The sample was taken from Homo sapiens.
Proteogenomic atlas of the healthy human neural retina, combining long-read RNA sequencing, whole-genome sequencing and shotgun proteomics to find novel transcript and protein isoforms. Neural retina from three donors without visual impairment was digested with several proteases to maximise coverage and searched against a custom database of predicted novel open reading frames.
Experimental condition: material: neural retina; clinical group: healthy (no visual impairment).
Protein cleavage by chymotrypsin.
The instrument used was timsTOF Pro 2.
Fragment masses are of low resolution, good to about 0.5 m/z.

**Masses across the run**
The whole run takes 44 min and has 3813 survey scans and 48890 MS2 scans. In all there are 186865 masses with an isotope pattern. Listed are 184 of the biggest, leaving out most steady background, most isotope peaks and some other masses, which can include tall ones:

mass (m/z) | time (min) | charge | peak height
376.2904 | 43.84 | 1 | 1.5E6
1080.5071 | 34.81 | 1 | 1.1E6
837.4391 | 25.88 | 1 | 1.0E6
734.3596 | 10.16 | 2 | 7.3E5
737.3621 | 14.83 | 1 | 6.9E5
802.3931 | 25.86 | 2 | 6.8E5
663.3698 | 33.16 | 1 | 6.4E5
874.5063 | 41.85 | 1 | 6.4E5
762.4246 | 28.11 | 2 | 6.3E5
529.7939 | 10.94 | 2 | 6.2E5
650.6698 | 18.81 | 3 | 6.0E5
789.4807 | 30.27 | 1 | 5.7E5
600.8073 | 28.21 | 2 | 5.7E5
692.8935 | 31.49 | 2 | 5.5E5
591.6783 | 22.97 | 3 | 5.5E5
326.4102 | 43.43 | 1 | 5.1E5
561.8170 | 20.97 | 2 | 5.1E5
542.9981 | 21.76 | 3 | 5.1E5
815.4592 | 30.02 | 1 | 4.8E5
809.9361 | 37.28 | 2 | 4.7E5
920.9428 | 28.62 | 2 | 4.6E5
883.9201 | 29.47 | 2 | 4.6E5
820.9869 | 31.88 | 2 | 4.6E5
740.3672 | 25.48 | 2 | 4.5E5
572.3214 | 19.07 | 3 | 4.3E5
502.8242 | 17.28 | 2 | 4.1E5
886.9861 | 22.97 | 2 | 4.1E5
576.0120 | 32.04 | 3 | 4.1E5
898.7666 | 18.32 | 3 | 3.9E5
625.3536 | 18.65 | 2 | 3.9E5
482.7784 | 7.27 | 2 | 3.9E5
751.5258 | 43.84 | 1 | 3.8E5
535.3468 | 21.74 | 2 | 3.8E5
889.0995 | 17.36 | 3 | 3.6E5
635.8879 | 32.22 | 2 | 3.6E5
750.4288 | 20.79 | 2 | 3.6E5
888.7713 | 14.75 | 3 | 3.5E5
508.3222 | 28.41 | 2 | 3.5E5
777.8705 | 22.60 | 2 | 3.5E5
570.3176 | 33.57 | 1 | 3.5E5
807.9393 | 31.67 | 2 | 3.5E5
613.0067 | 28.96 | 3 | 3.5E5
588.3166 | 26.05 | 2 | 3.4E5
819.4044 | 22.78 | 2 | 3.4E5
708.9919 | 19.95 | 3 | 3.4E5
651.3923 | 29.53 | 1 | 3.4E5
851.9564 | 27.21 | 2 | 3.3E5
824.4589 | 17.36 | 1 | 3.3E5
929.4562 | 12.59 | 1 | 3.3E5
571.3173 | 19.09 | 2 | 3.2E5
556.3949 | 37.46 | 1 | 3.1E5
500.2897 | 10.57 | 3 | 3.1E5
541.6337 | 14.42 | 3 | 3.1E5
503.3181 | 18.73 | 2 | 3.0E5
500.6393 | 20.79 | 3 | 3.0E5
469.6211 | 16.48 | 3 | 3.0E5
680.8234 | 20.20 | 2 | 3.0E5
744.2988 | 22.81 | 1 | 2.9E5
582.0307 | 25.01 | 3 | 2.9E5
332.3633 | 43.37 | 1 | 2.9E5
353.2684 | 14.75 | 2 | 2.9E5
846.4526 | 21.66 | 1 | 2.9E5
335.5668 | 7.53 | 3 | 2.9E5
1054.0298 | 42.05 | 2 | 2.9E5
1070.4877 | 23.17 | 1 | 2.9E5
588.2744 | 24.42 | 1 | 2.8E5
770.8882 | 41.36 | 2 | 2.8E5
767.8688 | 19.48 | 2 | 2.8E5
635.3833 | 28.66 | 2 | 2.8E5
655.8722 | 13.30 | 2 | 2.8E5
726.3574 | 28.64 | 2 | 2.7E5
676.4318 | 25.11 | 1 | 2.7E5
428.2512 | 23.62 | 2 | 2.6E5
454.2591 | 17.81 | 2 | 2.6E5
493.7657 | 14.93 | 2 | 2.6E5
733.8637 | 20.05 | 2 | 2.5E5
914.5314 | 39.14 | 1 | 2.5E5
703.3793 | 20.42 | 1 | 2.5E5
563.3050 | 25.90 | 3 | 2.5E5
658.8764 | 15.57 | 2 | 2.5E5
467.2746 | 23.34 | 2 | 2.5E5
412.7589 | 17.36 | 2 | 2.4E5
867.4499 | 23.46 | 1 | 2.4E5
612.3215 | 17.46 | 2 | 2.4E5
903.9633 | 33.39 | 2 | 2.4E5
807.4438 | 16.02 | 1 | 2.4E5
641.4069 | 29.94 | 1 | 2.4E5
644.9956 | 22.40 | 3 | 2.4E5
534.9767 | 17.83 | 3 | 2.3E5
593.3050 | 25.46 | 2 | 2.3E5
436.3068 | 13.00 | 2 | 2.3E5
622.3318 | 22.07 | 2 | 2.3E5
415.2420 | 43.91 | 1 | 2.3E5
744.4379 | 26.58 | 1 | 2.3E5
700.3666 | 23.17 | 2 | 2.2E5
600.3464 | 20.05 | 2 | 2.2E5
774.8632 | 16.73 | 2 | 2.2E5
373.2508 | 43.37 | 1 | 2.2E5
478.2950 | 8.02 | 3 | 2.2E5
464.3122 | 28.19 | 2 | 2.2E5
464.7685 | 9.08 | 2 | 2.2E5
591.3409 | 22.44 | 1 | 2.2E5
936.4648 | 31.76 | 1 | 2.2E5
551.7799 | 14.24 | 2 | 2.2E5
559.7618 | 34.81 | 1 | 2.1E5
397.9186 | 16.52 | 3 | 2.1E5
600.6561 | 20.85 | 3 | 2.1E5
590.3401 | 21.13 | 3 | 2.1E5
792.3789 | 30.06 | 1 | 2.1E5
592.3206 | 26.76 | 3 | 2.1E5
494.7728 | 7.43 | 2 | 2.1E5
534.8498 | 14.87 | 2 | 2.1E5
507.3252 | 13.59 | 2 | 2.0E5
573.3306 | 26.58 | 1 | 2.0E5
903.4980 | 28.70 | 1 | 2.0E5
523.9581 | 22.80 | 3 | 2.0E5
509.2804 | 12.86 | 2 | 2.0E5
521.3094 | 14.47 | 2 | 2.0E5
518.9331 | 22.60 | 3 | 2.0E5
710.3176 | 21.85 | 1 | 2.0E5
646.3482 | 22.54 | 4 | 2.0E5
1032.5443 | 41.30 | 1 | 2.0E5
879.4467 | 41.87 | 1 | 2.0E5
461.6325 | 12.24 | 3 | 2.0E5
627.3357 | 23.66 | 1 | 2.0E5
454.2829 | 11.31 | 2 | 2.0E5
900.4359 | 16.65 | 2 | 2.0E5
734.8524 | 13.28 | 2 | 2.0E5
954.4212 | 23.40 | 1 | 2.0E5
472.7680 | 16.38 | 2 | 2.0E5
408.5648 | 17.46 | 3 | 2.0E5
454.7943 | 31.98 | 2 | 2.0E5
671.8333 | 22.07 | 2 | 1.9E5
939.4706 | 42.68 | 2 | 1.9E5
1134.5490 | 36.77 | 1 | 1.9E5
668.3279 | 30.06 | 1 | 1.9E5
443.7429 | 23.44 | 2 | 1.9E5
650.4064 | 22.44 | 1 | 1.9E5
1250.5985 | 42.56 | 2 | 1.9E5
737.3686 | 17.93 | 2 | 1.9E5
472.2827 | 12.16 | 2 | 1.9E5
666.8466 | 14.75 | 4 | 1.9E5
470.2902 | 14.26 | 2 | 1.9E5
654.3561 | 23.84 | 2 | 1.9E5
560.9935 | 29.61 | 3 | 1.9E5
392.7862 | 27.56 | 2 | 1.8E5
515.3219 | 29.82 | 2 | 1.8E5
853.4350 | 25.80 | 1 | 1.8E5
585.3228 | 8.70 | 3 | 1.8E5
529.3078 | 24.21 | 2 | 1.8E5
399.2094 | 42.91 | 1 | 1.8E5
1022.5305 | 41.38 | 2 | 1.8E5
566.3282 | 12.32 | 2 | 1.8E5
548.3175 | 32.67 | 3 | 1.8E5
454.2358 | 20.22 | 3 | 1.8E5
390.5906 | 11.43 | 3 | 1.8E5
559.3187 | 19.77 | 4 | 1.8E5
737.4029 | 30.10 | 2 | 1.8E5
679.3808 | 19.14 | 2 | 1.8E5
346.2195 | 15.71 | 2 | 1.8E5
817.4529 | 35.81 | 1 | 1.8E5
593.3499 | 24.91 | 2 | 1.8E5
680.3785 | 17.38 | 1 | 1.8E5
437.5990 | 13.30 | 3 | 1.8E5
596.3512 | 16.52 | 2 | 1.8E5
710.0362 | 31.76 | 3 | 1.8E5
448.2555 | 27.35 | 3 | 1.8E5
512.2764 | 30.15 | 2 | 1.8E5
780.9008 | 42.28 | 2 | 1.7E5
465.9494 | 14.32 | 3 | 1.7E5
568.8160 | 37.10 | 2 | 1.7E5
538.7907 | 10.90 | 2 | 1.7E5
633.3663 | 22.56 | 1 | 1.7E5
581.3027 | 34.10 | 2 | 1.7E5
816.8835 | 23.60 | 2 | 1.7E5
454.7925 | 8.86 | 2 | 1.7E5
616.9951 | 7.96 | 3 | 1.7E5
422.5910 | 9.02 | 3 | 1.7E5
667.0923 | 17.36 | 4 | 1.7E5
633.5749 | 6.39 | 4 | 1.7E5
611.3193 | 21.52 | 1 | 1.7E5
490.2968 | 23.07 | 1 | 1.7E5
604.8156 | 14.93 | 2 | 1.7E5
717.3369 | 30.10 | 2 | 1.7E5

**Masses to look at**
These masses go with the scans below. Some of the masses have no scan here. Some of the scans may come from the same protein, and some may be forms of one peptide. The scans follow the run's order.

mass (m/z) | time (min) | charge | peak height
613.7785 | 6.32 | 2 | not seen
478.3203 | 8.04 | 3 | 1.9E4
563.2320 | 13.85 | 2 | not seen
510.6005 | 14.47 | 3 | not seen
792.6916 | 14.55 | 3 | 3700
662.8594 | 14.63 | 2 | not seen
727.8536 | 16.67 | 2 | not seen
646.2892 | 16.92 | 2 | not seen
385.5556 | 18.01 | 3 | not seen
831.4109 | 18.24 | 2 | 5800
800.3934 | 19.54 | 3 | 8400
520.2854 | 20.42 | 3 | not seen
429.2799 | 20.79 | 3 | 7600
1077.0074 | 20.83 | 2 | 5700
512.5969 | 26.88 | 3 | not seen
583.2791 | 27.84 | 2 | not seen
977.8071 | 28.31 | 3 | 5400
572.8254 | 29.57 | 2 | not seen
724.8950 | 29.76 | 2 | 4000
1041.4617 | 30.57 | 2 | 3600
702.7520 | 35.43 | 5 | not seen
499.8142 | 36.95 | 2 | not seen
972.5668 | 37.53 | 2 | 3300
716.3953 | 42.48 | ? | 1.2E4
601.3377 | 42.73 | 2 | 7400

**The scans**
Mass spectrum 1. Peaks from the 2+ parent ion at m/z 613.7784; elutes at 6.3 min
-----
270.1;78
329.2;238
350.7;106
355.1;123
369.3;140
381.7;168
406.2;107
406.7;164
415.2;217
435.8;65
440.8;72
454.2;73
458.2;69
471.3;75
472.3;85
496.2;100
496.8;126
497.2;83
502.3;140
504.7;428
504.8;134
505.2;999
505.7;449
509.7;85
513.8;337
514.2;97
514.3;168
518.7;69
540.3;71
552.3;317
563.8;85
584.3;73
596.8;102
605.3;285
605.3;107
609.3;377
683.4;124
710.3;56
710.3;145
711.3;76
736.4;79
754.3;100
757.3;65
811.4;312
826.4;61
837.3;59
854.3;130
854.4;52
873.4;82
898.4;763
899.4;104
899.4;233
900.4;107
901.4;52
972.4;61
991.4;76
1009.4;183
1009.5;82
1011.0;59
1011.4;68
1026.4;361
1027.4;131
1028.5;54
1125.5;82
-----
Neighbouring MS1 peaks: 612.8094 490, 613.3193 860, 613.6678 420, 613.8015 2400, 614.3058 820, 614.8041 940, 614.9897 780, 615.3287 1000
Fragment assignments: y3+ +C[+57.0215]VH (415.2) | y4+ +H (552.3) | y5+ +G (609.3) | y6+ +T (710.3) | y7+ +T (811.4) | y7++ (406.2) | y8+ +S (898.4) | y9+ +Q (1026.4) | y9++ (513.8) | y10+ +V (1125.5) | b3+ +TVQ (329.2) | b9+ (972.4) | y8-H2O++ (440.8) | y9-NH3+ (1009.4) | y9-H2O++ (504.7) | y6+ M+1 (711.3) | y8+ M+1 (899.4) | y9+ M+1 (1027.4)
Ranking:
1) TVQSTTGHC[+57.0215]VH (0.99)
Protein: Heterogeneous nuclear ribonucleoprotein F (HNRNPF, P52597)

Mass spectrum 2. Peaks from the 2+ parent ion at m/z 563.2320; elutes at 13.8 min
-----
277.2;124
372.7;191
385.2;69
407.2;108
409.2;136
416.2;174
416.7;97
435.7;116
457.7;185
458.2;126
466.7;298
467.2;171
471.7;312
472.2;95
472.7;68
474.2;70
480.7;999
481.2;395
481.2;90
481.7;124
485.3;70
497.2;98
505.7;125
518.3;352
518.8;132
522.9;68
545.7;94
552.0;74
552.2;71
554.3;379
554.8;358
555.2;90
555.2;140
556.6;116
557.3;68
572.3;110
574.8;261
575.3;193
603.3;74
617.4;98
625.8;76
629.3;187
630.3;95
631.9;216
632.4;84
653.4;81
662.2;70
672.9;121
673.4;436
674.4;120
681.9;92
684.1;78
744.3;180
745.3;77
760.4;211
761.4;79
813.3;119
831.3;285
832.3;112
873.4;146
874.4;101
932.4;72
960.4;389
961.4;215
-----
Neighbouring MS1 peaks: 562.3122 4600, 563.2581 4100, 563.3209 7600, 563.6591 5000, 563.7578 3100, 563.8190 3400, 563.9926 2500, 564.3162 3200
Fragment assignments: y4+ (497.2) | y7+ +RYG (873.4) | y8++ +H (505.7) | b3+ +DHR (409.2) | b4+ +Y (572.3) | b5+ +G (629.3) | b6+ +D (744.3) | b7+ +S (831.3) | b8+ +E (960.4) | b8++ (480.7) | y2-H2O+ (277.2) | b7-H2O+ (813.3) | a8+ (932.4) | b5+ M+1 (630.3) | b6+ M+1 (745.3) | b7+ M+1 (832.3) | y7+ M+1 (874.4) | b8+ M+1 (961.4)
Ranking:
1) DHRYGDSEF (0.99)
Protein: Heterogeneous nuclear ribonucleoprotein F (HNRNPF, P52597)

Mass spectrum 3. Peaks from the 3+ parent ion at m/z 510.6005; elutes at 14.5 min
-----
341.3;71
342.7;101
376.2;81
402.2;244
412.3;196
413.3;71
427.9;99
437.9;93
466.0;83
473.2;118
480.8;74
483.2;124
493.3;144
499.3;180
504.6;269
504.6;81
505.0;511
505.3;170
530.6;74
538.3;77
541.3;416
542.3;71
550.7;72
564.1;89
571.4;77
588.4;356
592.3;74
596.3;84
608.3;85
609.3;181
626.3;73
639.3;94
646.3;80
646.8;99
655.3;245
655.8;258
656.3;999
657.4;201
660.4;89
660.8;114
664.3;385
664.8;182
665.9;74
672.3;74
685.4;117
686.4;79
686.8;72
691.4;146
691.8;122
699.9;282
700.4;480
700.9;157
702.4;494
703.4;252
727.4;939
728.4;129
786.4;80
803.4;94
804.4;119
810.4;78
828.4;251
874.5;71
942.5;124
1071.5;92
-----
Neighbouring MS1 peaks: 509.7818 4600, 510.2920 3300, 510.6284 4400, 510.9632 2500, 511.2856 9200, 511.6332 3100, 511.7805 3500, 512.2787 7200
Fragment assignments: y5+ (588.4) | y6+ +N (702.4) | y7+ +T (803.4) | y7++ (402.2) | y8+ +A (874.5) | y8++ (437.9) | b3+ +RLA (341.3) | b4+ +A (412.3) | b5+ +E (541.3) | b6+ +D (656.3) | b7+ +A (727.4) | b8+ +T (828.4) | b9+ +N (942.5) | b10+ +E (1071.5) | b12++ +KQ (664.3) | b13++ +A (699.9) | y5-NH3+ (571.4) | y6-NH3+ (685.4) | y7-NH3+ (786.4) | b6-NH3+ (639.3) | b8-H2O+ (810.4) | b12-H2O++ (655.3) | prec-H2O+++ (505.0) | b4+ M+1 (413.3) | b5+ M+1 (542.3) | b6+ M+1 (657.4) | y6+ M+1 (703.4) | b7+ M+1 (728.4)
Ranking:
1) RLAAEDATNEKQAL (0.99)
Protein: Neurofilament light polypeptide (NEFL, P07196)

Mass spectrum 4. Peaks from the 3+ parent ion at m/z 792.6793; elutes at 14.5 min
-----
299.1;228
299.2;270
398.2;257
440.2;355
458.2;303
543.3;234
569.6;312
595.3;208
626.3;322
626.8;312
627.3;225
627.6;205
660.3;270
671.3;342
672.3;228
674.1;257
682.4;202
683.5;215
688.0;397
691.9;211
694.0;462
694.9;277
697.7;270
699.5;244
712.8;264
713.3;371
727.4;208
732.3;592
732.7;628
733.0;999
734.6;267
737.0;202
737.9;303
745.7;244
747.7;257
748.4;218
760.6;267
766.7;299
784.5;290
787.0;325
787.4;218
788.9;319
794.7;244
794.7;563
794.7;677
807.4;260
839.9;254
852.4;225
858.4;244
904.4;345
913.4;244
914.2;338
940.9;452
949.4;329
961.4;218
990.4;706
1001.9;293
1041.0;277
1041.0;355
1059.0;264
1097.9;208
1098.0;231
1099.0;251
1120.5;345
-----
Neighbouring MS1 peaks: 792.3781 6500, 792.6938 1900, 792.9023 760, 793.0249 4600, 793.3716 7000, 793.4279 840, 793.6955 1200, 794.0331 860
Fragment assignments: y3+ +TDY (398.2) | y6+ +SDV (699.5) | y13++ (732.3) | y17++ (904.4) | y22++ (1120.5) | b5+ (440.2) | b8+ +EGS (713.3) | b10+ +LS (913.4) | b14++ (691.9) | b17++ +SHA (839.9) | b19++ +SD (940.9) | b20++ +V (990.4) | b21++ +T (1041.0) | b22++ +D (1098.0) | b7+ or y11++ (626.3) | prec-H2O+++ (787.0)
Ranking:
1) HGASSEGSLSPDTRSHASDVTDY (0.99)
Protein: Actin-binding protein WASF3 (WASF3, Q9UPY6)

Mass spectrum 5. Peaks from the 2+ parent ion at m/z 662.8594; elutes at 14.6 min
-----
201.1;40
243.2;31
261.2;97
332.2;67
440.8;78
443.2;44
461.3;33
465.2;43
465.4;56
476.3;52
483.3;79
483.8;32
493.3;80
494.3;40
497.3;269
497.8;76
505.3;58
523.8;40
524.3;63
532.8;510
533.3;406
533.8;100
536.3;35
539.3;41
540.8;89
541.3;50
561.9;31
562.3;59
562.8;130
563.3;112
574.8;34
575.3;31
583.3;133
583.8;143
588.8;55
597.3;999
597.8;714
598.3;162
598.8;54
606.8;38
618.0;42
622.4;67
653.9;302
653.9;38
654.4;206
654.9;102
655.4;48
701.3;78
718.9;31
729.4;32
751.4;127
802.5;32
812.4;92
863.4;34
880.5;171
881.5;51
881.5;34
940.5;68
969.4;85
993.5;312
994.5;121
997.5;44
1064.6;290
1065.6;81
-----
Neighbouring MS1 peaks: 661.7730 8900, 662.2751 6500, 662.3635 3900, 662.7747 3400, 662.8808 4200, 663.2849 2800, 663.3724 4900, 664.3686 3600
Fragment assignments: y2+ +EL (261.2) | y3+ +A (332.2) | y8+ (969.4) | b4+ (493.3) | b5+ +E (622.4) | b6+ +E (751.4) | b7+ +E (880.5) | b8+ +I (993.5) | b8++ (497.3) | b9+ +A (1064.6) | b9++ (532.8) | b10++ +E (597.3) | y2-H2O+ (243.2) | b4-NH3+ (476.3) | b7-NH3+ (863.4) | a4+ (465.4) | prec-H2O++ (653.9) | b7+ M+1 (881.5) | b8+ M+1 (994.5) | b9+ M+1 (1065.6)
Ranking:
1) KKVHEEEIAEL (0.99)
Protein: Neurofilament light polypeptide (NEFL, P07196)

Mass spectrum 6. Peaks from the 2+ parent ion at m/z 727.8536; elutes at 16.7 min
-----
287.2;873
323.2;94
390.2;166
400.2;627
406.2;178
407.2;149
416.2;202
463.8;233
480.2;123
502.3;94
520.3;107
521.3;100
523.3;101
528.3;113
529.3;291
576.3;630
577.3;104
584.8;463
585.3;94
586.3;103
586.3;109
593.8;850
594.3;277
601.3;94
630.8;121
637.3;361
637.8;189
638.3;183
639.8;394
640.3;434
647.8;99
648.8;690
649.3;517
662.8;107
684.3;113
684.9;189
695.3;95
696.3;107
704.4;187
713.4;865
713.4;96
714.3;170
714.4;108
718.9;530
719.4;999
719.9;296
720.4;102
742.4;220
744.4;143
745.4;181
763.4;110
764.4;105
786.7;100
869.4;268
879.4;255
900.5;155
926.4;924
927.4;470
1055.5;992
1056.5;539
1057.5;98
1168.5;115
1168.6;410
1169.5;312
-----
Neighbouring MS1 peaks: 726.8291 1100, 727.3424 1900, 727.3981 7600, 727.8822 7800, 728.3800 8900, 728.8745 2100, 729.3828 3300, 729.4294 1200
Fragment assignments: y3+ +HSY (406.2) | y5+ +GL (576.3) | y6+ +H (713.4) | y8+ +GV (869.4) | y9+ +G (926.4) | y9++ (463.8) | y10+ +E (1055.5) | y10++ (528.3) | y11+ +I (1168.6) | y11++ (584.8) | y12++ +Q (648.8) | y13++ +A (684.3) | b3+ +SAQ (287.2) | b4+ +I (400.2) | b5+ +E (529.3) | b6+ +G (586.3) | b8+ +GV (742.4) | b9+ +H (879.4) | b12++ +GLH (593.8) | b13++ +S (637.3) | y6-H2O+ (695.3) | prec-H2O++ (718.9) | y5+ M+1 (577.3) | y9+ M+1 (927.4) | y10+ M+1 (1056.5) | y11+ M+1 (1169.5)
Ranking:
1) SAQIEGGVHGLHSY (0.99)
Protein: Inosine-5'-monophosphate dehydrogenase 1 (IMPDH1, P20839)

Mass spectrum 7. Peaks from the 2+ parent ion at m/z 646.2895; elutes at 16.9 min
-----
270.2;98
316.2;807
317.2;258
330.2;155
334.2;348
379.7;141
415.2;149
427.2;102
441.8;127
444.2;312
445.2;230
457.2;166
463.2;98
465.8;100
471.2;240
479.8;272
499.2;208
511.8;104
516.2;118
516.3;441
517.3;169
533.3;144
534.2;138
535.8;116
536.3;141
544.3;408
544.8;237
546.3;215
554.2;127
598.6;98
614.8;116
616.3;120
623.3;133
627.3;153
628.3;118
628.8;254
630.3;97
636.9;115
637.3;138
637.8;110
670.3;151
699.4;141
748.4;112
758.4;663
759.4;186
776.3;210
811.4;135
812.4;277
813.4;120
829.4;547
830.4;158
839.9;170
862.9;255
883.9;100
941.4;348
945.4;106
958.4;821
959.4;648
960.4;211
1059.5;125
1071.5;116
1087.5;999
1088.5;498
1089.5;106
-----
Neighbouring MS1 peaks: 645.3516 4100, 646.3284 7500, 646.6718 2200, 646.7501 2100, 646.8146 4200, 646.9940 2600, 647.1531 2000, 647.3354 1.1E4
Fragment assignments: y2+ +EW (334.2) | y3+ +E (463.2) | y4+ +A (534.2) | y6+ +QN (776.3) | b5+ (516.3) | b7+ +QN (758.4) | b8+ +A (829.4) | b9+ +E (958.4) | b10+ +E (1087.5) | b10++ (544.3) | y2-H2O+ (316.2) | y5-H2O+ (630.3) | b5-NH3+ (499.2) | b6-NH3+ (627.3) | b8-H2O+ (811.4) | b8-NH3+ (812.4) | b9-NH3+ (941.4) | prec-H2O++ (637.3) | b5+ M+1 (517.3) | b7+ M+1 (759.4) | b8-NH3+ M+1 (813.4) | b8+ M+1 (830.4) | b10+ M+1 (1088.5)
Ranking:
1) AAKNMQNAEEW (0.99)
Protein: Neurofilament light polypeptide (NEFL, P07196)

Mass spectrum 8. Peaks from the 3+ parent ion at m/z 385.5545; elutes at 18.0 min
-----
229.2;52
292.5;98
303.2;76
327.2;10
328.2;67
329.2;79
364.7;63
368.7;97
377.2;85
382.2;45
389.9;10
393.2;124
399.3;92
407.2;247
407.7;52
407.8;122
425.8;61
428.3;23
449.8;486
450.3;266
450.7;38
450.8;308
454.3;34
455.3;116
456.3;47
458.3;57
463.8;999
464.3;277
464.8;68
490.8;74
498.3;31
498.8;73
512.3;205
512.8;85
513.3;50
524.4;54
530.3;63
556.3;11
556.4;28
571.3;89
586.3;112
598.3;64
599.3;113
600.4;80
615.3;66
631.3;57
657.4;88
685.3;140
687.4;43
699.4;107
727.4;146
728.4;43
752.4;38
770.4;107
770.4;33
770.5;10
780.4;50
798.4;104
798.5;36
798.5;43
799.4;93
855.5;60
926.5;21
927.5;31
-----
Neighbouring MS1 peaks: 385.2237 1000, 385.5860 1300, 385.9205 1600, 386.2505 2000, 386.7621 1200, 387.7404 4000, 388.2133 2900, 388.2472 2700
Fragment assignments: y4+ (458.3) | y5+ +L (571.3) | y6+ +K (699.4) | y7+ +A (770.4) | b9++ (512.3) | y8++ or b8++ (463.8)
Ranking:
1) EVRAKLNDPL (0.99)
Protein: Testis-expressed protein 11 (TEX11, Q8IYF3)

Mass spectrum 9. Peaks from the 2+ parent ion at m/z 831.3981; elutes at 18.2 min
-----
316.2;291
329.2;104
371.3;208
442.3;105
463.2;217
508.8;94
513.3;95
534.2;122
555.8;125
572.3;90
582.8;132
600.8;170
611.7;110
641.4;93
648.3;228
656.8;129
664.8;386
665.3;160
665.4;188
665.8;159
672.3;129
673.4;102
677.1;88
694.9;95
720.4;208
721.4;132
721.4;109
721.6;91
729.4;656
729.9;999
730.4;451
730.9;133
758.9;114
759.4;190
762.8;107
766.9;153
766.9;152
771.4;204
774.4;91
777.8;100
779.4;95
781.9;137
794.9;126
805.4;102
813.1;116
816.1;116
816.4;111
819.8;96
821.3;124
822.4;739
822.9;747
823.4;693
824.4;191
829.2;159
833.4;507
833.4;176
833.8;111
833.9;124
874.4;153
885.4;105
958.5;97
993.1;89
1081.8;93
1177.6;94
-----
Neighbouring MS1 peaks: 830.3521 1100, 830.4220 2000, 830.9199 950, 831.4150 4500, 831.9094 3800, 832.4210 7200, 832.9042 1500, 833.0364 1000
Relative to scan 7, the neutral mass is about 370.22 Da heavier. The peaks in common include scan 7's y3+ and y4+. Moved by the same mass, divided by the ion's charge: scan 7's b10++ to 729.4 (b13++ here).
Fragment assignments: y3+ +EEW (463.2) | y4+ +A (534.2) | y5+ +N (648.3) | y13++ (766.9) | b3+ +EKL (371.3) | b4+ +A (442.3) | b5+ +A (513.3) | b6+ +K (641.4) | b12++ (664.8) | b13++ +E (729.4) | y2-H2O+ (316.2) | prec-H2O++ (822.4)
Ranking:
1) EKLAAKNMQNAEEW (0.99)
Protein: Neurofilament light polypeptide (NEFL, P07196)

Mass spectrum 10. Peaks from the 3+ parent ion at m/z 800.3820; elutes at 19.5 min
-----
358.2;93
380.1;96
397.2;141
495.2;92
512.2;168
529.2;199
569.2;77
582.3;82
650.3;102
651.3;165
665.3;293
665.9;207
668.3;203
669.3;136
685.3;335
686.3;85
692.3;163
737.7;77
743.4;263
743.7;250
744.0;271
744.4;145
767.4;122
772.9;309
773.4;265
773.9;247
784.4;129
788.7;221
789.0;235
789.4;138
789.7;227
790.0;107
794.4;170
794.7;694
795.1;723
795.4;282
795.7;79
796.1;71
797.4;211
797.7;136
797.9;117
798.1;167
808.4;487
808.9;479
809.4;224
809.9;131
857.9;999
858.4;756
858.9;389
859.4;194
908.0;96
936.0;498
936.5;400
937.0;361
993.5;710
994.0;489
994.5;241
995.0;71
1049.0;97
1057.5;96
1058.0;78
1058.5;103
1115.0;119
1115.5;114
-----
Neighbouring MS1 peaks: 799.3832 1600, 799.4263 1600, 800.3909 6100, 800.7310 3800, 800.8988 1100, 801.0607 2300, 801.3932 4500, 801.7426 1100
Fragment assignments: y5+ (692.3) | y13++ (772.9) | y14++ +A (808.4) | y15++ +V (857.9) | y17++ +GV (936.0) | y18++ +D (993.5) | y19++ +Q (1057.5) | y20++ +N (1115.0) | y20+++ (743.7) | b5+ (529.2) | b7+ +GV (685.3) | b8+ +V (784.4) | b16++ (797.4) | y6-H2O+ (789.4) | b4-NH3+ (397.2) | b5-NH3+ (512.2) | b6-NH3+ (569.2) | b7-NH3+ (668.3) | b8-NH3+ (767.4) | y11++ or b19+++ (665.3) | prec-H2O+++ (794.7) | b7+ M+1 (686.3)
Ranking:
1) GNNQDGVVASQPARVVDEREQM (0.90)
Protein: Synaptosomal-associated protein 25 (SNAP25, P60880)

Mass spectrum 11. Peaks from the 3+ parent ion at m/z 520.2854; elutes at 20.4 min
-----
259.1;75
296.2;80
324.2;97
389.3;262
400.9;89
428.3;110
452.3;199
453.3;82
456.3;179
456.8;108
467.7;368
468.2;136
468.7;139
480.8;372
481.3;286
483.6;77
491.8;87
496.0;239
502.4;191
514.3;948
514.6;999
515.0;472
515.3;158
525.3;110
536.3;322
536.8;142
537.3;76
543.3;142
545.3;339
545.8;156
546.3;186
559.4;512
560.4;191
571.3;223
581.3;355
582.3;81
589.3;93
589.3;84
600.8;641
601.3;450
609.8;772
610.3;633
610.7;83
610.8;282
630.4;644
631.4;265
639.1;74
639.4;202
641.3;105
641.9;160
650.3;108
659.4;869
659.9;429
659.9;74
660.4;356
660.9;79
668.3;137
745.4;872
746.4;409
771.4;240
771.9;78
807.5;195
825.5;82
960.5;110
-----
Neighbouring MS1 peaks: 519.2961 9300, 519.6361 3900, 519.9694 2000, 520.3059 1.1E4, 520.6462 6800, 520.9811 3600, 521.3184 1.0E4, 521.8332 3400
Fragment assignments: y3+ +RTL (389.3) | y4+ +I (502.4) | y5+ +G (559.4) | y6+ +A (630.4) | y7+ +D (745.4) | y9+ +SK (960.5) | y9++ (480.8) | y10++ +E (545.3) | y11++ +E (609.8) | y12++ +V (659.4) | b3-NH3+ (324.2) | b4-H2O+ (452.3) | b5-H2O+ (581.3) | b6-H2O+ (668.3) | b8-H2O++ (456.3) | b9-H2O++ (491.8) | prec-H2O+++ (514.6) | b4-H2O+ M+1 (453.3) | y5+ M+1 (560.4) | b5-H2O+ M+1 (582.3) | y6+ M+1 (631.4) | y7+ M+1 (746.4)
Ranking:
1) QLVEESKDAGIRTL (0.99)
Protein: Synaptosomal-associated protein 25 (SNAP25, P60880)

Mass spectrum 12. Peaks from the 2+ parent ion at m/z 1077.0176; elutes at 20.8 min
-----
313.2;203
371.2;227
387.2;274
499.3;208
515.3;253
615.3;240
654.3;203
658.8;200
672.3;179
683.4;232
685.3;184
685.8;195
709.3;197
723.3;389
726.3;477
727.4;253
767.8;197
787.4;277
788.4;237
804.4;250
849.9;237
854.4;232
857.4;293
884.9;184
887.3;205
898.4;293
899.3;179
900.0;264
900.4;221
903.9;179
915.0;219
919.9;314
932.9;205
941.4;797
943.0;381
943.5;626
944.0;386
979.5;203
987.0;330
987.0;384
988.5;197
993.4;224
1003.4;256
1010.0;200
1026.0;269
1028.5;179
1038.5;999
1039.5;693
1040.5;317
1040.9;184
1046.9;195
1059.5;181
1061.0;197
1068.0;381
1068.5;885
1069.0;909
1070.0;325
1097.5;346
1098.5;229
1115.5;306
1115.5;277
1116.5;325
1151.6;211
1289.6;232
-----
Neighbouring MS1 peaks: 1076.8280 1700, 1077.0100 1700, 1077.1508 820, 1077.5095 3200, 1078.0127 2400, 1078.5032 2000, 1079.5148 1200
Fragment assignments: y7+ (726.3) | y8+ +K (854.4) | y9+ +S (941.4) | y10+ +P (1038.5) | y11+ +L (1151.6) | b6+ (615.3) | b7+ +G (672.3) | b8+ +D (787.4) | b11+ +QSL (1115.5) | b17++ (849.9) | b19++ +VS (943.0) | y7-NH3+ (709.3) | b7-H2O+ (654.3) | b9-NH3+ (898.4) | b11-H2O+ (1097.5) | a9+ (887.3) | prec-H2O++ (1068.5) | prec-NH3++ (1069.0) | y7+ M+1 (727.4) | b9-NH3+ M+1 (899.3) | y10+ M+1 (1039.5)
Ranking:
1) TGINQTGDQSLPSKPSSVSSY (0.99)
Protein: Isoform 2 of Protein kinase C and casein kinase substrate in neurons protein 2 (PACSIN2, Q9UNF0-2)

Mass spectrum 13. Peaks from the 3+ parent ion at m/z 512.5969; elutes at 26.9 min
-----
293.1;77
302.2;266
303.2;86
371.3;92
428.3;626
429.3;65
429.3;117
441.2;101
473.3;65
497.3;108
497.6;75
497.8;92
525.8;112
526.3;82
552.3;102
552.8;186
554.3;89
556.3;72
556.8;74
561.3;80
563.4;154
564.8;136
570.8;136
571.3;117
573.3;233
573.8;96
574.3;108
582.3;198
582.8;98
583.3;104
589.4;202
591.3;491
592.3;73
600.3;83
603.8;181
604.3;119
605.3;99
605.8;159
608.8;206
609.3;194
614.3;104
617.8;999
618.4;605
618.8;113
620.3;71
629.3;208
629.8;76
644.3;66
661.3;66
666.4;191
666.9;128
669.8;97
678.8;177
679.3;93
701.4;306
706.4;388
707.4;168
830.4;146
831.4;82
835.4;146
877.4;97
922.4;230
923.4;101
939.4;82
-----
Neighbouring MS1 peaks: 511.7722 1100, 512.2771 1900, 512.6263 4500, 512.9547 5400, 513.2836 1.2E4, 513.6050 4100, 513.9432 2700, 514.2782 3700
Fragment assignments: y2+ +PW (302.2) | y5+ +KLA (614.3) | y6+ +S (701.4) | y7+ +E (830.4) | y8++ +D (473.3) | b3+ +RTL (371.3) | b4+ +G (428.3) | b5+ +Y (591.3) | b6+ +D (706.4) | b7+ +E (835.4) | b8+ +S (922.4) | b9++ +K (525.8) | b10++ +L (582.3) | b11++ +A (617.8) | b12++ +P (666.4) | a5+ (563.4) | b5-H2O+ or b10-H2O++ (573.3) | b4+ M+1 (429.3) | b5+ M+1 (592.3) | b6+ M+1 (707.4) | y7+ M+1 (831.4) | b8+ M+1 (923.4)
Ranking:
1) RTLGYDESKLAPW (0.99)
Protein: Espin (ESPN, B1AK53)

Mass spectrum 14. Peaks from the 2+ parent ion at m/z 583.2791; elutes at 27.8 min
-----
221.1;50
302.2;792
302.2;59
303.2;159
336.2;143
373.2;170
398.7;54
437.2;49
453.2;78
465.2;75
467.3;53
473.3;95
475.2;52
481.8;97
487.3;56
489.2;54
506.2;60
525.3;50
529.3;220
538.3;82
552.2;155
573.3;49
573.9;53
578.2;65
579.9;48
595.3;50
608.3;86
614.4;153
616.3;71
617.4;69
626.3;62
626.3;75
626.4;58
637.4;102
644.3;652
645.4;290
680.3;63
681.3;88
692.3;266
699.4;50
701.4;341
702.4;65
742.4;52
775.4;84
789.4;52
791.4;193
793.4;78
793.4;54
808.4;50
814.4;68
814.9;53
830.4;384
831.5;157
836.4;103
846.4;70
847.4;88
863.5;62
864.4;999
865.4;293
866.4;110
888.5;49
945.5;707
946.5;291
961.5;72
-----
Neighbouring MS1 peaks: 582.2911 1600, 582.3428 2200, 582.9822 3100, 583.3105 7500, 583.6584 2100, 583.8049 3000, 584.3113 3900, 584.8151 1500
Compared with scan 13, the neutral mass is about 370.23 Da lighter. Shared peaks include that scan's y2+, y5+, y6+, y7+ and y8++. Shifted by that mass: that scan's b5+ to 221.1 (b2+ here), b6+ to 336.2 (b3+ here), b7+ to 465.2 (b4+ here), b8+ to 552.2 (b5+ here).
Fragment assignments: y2+ +PW (302.2) | y3+ +A (373.2) | y5+ +KL (614.4) | y6+ +S (701.4) | y7+ +E (830.4) | y8+ +D (945.5) | y8++ (473.3) | b2+ +GY (221.1) | b3+ +D (336.2) | b4+ +E (465.2) | b5+ +S (552.2) | b6+ +K (680.3) | b7+ +L (793.4) | b8+ +A (864.4) | b9+ +P (961.5) | b7-H2O+ (775.4) | b8-H2O+ (846.4) | b8-NH3+ (847.4) | a4+ (437.2) | a8+ (836.4) | y6+ M+1 (702.4) | y7+ M+1 (831.5) | b8+ M+1 (865.4) | y8+ M+1 (946.5)
Ranking:
1) GYDESKLAPW (0.99)
Protein: Espin (ESPN, B1AK53)

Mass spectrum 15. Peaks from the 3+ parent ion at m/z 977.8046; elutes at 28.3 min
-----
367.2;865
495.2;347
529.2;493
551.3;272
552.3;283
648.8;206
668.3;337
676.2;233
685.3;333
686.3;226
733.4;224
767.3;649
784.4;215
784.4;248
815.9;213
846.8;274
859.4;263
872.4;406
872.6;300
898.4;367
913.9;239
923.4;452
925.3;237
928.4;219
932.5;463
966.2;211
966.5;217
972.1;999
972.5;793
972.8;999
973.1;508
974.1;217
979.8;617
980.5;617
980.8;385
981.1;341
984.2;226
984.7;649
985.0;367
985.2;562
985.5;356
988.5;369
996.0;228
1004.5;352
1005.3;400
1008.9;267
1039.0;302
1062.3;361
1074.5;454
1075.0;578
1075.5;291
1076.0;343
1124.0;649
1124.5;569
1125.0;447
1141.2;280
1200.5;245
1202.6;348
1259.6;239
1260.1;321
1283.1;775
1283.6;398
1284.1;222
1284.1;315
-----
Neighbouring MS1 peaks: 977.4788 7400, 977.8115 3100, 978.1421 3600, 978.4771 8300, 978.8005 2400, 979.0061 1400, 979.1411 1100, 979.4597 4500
Relative to scan 10, the neutral mass is about 532.27 Da heavier. Recurring here: that scan's b5+, b7+ and b8+. Shifted by that mass, divided by the ion's charge: that scan's y13++ to 1039.0 (y19++ here), y14++ to 1075.0 (y20++ here), y15++ to 1124.0 (y21++ here), y17++ to 1202.6 (y23++ here), y18++ to 1260.1 (y24++ here).
Fragment assignments: y4+ (367.2) | y6+ +AI (551.3) | y19++ (1039.0) | y20++ +A (1075.0) | y21++ +V (1124.0) | y23++ +GV (1202.6) | y24++ +D (1260.1) | b5+ (529.2) | b7+ +GV (685.3) | b8+ +V (784.4) | b24++ (1283.1) | b10-NH3+ (925.3) | prec-H2O+++ (972.1)
Ranking:
1) GNNQDGVVASQPARVVDEREQMAISGGF (0.90)
Protein: Synaptosomal-associated protein 25 (SNAP25, P60880)

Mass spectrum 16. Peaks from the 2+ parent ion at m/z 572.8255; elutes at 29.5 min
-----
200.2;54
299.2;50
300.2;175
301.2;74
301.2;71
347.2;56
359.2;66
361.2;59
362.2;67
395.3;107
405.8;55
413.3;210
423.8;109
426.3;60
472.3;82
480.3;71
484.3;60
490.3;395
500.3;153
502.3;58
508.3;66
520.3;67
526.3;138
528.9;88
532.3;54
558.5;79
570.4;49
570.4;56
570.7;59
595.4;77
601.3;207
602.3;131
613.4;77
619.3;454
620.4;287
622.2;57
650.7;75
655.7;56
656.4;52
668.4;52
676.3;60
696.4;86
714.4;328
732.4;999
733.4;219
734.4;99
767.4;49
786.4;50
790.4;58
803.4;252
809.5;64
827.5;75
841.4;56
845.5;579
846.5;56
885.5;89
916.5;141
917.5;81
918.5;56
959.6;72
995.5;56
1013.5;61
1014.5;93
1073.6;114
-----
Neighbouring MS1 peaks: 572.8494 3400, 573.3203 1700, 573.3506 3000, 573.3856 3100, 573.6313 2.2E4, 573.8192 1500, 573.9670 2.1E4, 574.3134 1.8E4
Fragment assignments: y3+ +ETL (362.2) | y4+ +K (490.3) | y5+ +E (619.3) | y6+ +L (732.4) | y7+ +L (845.5) | y9+ +DL (1073.6) | b3+ +ADL (300.2) | b4+ +L (413.3) | b5+ +L (526.3) | b9+ (1013.5) | y4-H2O+ (472.3) | y5-H2O+ (601.3) | y6-H2O+ (714.4) | y7-H2O+ (827.5) | b4-H2O+ (395.3) | b5-H2O+ (508.3) | b9-H2O+ (995.5) | y6+ M+1 (733.4) | y7+ M+1 (846.5)
Ranking:
1) ADLLLEKETL (0.99)
Protein: Cell division cycle 5-like protein (CDC5L, Q99459)

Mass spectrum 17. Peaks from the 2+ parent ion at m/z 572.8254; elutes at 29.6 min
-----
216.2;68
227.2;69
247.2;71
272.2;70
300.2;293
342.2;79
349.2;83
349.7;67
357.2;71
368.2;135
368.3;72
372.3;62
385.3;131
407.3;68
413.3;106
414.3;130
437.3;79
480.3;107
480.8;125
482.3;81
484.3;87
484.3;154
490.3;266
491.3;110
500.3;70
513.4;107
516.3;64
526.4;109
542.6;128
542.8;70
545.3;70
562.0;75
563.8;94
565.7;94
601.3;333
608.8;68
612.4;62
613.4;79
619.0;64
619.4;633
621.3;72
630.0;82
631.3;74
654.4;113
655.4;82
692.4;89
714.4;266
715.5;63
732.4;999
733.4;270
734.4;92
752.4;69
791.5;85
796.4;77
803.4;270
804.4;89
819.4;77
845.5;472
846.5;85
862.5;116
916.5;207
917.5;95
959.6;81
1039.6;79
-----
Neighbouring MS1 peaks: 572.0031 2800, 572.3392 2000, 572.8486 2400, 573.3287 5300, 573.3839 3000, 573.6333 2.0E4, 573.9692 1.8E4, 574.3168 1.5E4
Same precursor as scan 16 and at about the same time. The peaks in common include that scan's b3+, b4+, b5+, y4+, y5+, y6+ and y7+.
Fragment assignments: y4+ (490.3) | y5+ +E (619.4) | y6+ +L (732.4) | y7+ +L (845.5) | b3+ +ADL (300.2) | b4+ +L (413.3) | b5+ +L (526.4) | y2-NH3+ (216.2) | y5-H2O+ (601.3) | y6-H2O+ (714.4) | a3+ (272.2) | a4+ (385.3) | prec-H2O++ (563.8) | y4+ M+1 (491.3) | y6+ M+1 (733.4) | y7+ M+1 (846.5)
Ranking:
1) ADLLLEKETL (0.90)
Protein: Cell division cycle 5-like protein (CDC5L, Q99459)

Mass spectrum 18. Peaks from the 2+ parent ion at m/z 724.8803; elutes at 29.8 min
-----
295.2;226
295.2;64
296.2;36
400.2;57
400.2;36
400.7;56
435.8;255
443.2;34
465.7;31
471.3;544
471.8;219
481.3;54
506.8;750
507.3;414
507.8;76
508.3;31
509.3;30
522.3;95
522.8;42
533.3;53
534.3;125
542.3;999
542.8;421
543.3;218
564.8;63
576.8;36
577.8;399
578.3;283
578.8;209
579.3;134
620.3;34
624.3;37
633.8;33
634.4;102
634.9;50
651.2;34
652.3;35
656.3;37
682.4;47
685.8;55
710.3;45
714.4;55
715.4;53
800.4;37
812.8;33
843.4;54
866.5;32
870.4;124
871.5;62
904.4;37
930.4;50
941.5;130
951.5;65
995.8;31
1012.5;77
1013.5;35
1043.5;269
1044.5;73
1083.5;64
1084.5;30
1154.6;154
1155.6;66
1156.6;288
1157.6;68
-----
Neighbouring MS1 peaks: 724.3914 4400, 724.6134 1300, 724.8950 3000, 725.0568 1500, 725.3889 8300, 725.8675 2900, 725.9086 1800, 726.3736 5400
Fragment assignments: y2+ +LY (295.2) | y5+ +AAA (508.3) | y6+ +A (579.3) | b5+ (534.3) | b9+ (870.4) | b9++ (435.8) | b10+ +A (941.5) | b10++ (471.3) | b11+ +A (1012.5) | b11++ (506.8) | b12++ +A (542.3) | b13+ +A (1154.6) | b13++ (577.8) | b14++ +L (634.4) | y9-H2O+ (800.4) | b7-H2O+ (710.3) | b9+ M+1 (871.5) | b11+ M+1 (1013.5) | b13+ M+1 (1155.6)
Ranking:
1) HLPDAPPAAAAAALY (0.99)
Protein: Catenin delta-2 (CTNND2, Q9UQB3)

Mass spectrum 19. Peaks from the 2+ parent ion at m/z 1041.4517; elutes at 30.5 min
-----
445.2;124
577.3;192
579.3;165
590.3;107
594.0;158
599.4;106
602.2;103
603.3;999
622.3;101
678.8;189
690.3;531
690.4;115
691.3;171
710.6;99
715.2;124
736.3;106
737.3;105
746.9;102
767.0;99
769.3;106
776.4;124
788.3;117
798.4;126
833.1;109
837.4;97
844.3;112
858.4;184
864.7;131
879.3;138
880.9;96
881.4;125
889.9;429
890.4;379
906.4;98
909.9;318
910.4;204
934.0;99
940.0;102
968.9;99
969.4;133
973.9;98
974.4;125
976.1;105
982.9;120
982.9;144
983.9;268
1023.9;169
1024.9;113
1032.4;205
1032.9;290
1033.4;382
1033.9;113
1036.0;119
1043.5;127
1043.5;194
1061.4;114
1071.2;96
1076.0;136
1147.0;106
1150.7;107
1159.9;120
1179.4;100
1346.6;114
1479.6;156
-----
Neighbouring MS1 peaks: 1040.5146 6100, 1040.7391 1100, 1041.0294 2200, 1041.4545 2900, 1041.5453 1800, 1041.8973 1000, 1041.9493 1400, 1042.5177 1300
Fragment assignments: y5+ (603.3) | y6+ +S (690.3) | y8+ +PA (858.4) | y12+ (1346.6) | b6+ (736.3) | b7+ +T (837.4) | b9+ +SH (1061.4) | b13+ (1479.6) | b16++ +PDS (889.9) | b5-NH3+ (590.3) | b8-H2O+ (906.4) | b9-H2O+ (1043.5) | a5+ (579.3) | prec-H2O++ (1032.4)
Ranking:
1) SELNYETSHYPASPDSWV (0.99)
Protein: Catenin delta-2 (CTNND2, Q9UQB3)

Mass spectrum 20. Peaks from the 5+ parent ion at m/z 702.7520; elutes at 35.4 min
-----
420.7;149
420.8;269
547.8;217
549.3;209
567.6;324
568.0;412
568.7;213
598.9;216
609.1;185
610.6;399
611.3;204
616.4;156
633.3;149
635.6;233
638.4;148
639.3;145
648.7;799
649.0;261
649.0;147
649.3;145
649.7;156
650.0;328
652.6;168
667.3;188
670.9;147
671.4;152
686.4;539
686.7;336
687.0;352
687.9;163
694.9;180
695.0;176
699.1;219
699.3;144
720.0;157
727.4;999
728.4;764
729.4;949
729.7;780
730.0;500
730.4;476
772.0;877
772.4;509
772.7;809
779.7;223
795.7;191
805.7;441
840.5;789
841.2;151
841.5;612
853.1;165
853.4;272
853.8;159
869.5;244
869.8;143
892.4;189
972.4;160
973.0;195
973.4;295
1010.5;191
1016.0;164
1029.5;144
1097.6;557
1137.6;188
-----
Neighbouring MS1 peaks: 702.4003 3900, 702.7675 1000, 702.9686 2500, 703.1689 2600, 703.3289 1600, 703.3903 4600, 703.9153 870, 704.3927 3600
Fragment assignments: y6+ (727.4) | y7+ +I (840.5) | y7++ (420.8) | y9+ +GI (1010.5) | y10+ +S (1097.6) | y10++ (549.3) | y15++ (841.2) | b16++ (972.4) | b19+++ +LEQ (772.4) | y18+++ or b17+++ (686.4) | y19+++ or b18+++ (729.4) | prec-H2O^5 (699.3)
Ranking:
1) IRRVTNDARENEMDENLEQVSGIIGNLRHM (0.90)
Protein: Synaptosomal-associated protein 25 (SNAP25, P60880)

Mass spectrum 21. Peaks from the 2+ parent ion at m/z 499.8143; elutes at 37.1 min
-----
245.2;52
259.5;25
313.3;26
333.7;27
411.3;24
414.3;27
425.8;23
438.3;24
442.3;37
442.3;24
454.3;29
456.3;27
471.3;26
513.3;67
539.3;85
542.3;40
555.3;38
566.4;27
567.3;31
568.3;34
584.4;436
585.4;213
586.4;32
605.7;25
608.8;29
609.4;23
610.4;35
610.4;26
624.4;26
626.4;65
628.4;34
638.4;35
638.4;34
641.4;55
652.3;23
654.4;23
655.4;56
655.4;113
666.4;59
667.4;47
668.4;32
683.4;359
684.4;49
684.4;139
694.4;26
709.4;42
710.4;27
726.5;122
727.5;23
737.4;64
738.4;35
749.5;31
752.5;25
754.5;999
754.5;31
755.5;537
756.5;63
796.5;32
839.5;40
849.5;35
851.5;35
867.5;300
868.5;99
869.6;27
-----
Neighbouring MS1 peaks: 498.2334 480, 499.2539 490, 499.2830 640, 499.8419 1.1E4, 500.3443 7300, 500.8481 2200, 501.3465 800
Fragment assignments: y2+ +IL (245.2) | b4+ (414.3) | b5+ +K (542.3) | b6+ +V (641.4) | b7+ +L (754.5) | b8+ +I (867.5) | b6-NH3+ (624.4) | b7-NH3+ (737.4) | b8-H2O+ (849.5) | a7+ (726.5) | b8+ M+1 (868.5)
Ranking:
1) ENIGKVLIL (0.98)
Protein: Testis-expressed protein 11 (TEX11, Q8IYF3)

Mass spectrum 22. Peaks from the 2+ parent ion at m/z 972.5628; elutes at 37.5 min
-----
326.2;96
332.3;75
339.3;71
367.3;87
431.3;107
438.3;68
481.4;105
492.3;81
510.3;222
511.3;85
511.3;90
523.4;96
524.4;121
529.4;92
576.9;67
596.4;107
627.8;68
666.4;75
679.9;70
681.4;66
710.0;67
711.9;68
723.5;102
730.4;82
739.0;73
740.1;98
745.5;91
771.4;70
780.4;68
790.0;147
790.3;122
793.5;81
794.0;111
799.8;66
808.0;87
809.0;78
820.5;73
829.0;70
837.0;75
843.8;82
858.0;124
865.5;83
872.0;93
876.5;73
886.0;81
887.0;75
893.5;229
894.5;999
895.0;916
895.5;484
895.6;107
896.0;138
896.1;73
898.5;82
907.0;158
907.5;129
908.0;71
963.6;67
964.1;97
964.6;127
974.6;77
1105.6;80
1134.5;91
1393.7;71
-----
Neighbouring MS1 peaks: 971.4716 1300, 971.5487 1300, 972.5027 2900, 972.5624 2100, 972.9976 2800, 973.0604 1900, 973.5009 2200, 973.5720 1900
Fragment assignments: y5+ (529.4) | y14+ (1393.7) | y18++ (894.5) | b4+ (367.3) | b9+ (780.4) | b10+ +I (893.5) | b19++ (907.0) | y17-H2O++ (837.0) | b12-NH3+ (1105.6) | a4+ (339.3) | a6+ (523.4) | b8+ or y7+ (723.5) | prec-H2O++ (963.6)
Ranking:
1) GVPIIADGGIQTVGHVVKAL (0.90)
Protein: Inosine-5'-monophosphate dehydrogenase 1 (IMPDH1, P20839)

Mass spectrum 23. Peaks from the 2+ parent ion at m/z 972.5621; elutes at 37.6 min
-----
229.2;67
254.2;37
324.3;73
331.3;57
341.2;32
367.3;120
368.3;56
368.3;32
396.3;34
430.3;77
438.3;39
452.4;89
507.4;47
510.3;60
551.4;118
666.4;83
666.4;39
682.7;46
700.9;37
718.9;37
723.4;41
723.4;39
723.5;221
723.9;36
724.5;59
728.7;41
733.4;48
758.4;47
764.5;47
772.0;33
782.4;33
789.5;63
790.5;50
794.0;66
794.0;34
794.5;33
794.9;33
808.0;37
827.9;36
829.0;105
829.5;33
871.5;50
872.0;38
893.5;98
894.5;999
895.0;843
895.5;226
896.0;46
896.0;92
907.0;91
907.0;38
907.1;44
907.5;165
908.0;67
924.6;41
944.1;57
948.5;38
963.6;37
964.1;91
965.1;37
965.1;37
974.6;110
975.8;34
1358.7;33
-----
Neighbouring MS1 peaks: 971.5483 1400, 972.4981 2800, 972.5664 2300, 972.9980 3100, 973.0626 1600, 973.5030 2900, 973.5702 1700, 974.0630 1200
Same precursor as scan 22 and at about the same time. Recurring here: scan 22's b4+, b10+, b19++ and y18++.
Fragment assignments: y3+ +KAL (331.3) | y4+ +V (430.3) | y16++ (789.5) | y18++ +PI (894.5) | y19++ +V (944.1) | b3+ +GVP (254.2) | b4+ +I (367.3) | b6+ +IA (551.4) | b10+ (893.5) | b19++ (907.0) | a5+ (452.4) | y6+ or b7+ (666.4) | b8+ or y7+ (723.5) | prec-H2O++ (963.6)
Ranking:
1) GVPIIADGGIQTVGHVVKAL (0.99)
Protein: Inosine-5'-monophosphate dehydrogenase 1 (IMPDH1, P20839)

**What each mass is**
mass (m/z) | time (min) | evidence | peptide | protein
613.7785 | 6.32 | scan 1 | TVQSTTGHC[+57.0215]VH | HNRNPF
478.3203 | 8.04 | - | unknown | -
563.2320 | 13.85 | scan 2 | DHRYGDSEF | HNRNPF
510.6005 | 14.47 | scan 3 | RLAAEDATNEKQAL | NEFL
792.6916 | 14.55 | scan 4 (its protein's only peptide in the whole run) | HGASSEGSLSPDTRSHASDVTDY | WASF3 (rests on one peptide)
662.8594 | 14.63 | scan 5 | KKVHEEEIAEL | NEFL
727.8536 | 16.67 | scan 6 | SAQIEGGVHGLHSY | IMPDH1
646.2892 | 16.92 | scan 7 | AAKNMQNAEEW | NEFL
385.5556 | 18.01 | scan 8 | EVRAKLNDPL | TEX11
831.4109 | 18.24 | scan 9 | EKLAAKNMQNAEEW | NEFL
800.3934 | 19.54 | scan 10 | GNNQDGVVASQPARVVDEREQM | SNAP25
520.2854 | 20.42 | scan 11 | QLVEESKDAGIRTL | SNAP25
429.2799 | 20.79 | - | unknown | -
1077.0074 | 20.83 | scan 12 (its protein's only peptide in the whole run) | TGINQTGDQSLPSKPSSVSSY | PACSIN2 (rests on one peptide)
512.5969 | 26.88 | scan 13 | RTLGYDESKLAPW | ESPN
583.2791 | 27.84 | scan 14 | GYDESKLAPW | ESPN
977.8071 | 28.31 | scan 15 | GNNQDGVVASQPARVVDEREQMAISGGF | SNAP25
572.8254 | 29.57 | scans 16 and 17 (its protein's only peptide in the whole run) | ADLLLEKETL | CDC5L (rests on one peptide)
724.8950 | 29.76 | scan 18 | HLPDAPPAAAAAALY | CTNND2
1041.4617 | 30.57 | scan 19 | SELNYETSHYPASPDSWV | CTNND2
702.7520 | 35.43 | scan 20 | IRRVTNDARENEMDENLEQVSGIIGNLRHM | SNAP25
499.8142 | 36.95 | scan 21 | ENIGKVLIL | TEX11
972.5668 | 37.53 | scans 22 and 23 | GVPIIADGGIQTVGHVVKAL | IMPDH1
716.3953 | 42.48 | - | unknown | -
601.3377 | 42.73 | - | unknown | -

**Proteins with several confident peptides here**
- Scans 1 and 2: 2 peptides of Heterogeneous nuclear ribonucleoprotein F (HNRNPF, P52597). These scans cover residues 273-292 of its 415 residues.
- Scans 3, 5, 7 and 9: 4 peptides of Neurofilament light polypeptide (NEFL, P07196). These scans cover residues 147-160, 224-234 and 266-279 of its 543 residues.
- Scans 6, 22 and 23: 2 peptides of Inosine-5'-monophosphate dehydrogenase 1 (IMPDH1, P20839). These scans cover residues 358-377 and 496-509 of its 514 residues.
- Scans 8 and 21: 2 peptides of Testis-expressed protein 11 (TEX11, Q8IYF3). These scans cover residues 369-377 and 746-755 of its 940 residues.
- Scans 10, 11, 15 and 20: 4 peptides of Synaptosomal-associated protein 25 (SNAP25, P60880). These scans cover residues 34-47 and 106-163 of its 206 residues.
- Scans 13 and 14: 2 peptides of Espin (ESPN, B1AK53). These scans cover residues 828-840 of its 854 residues.
- Scans 18 and 19: 2 peptides of Catenin delta-2 (CTNND2, Q9UQB3). These scans cover residues 239-253 and 1208-1225 of its 1225 residues.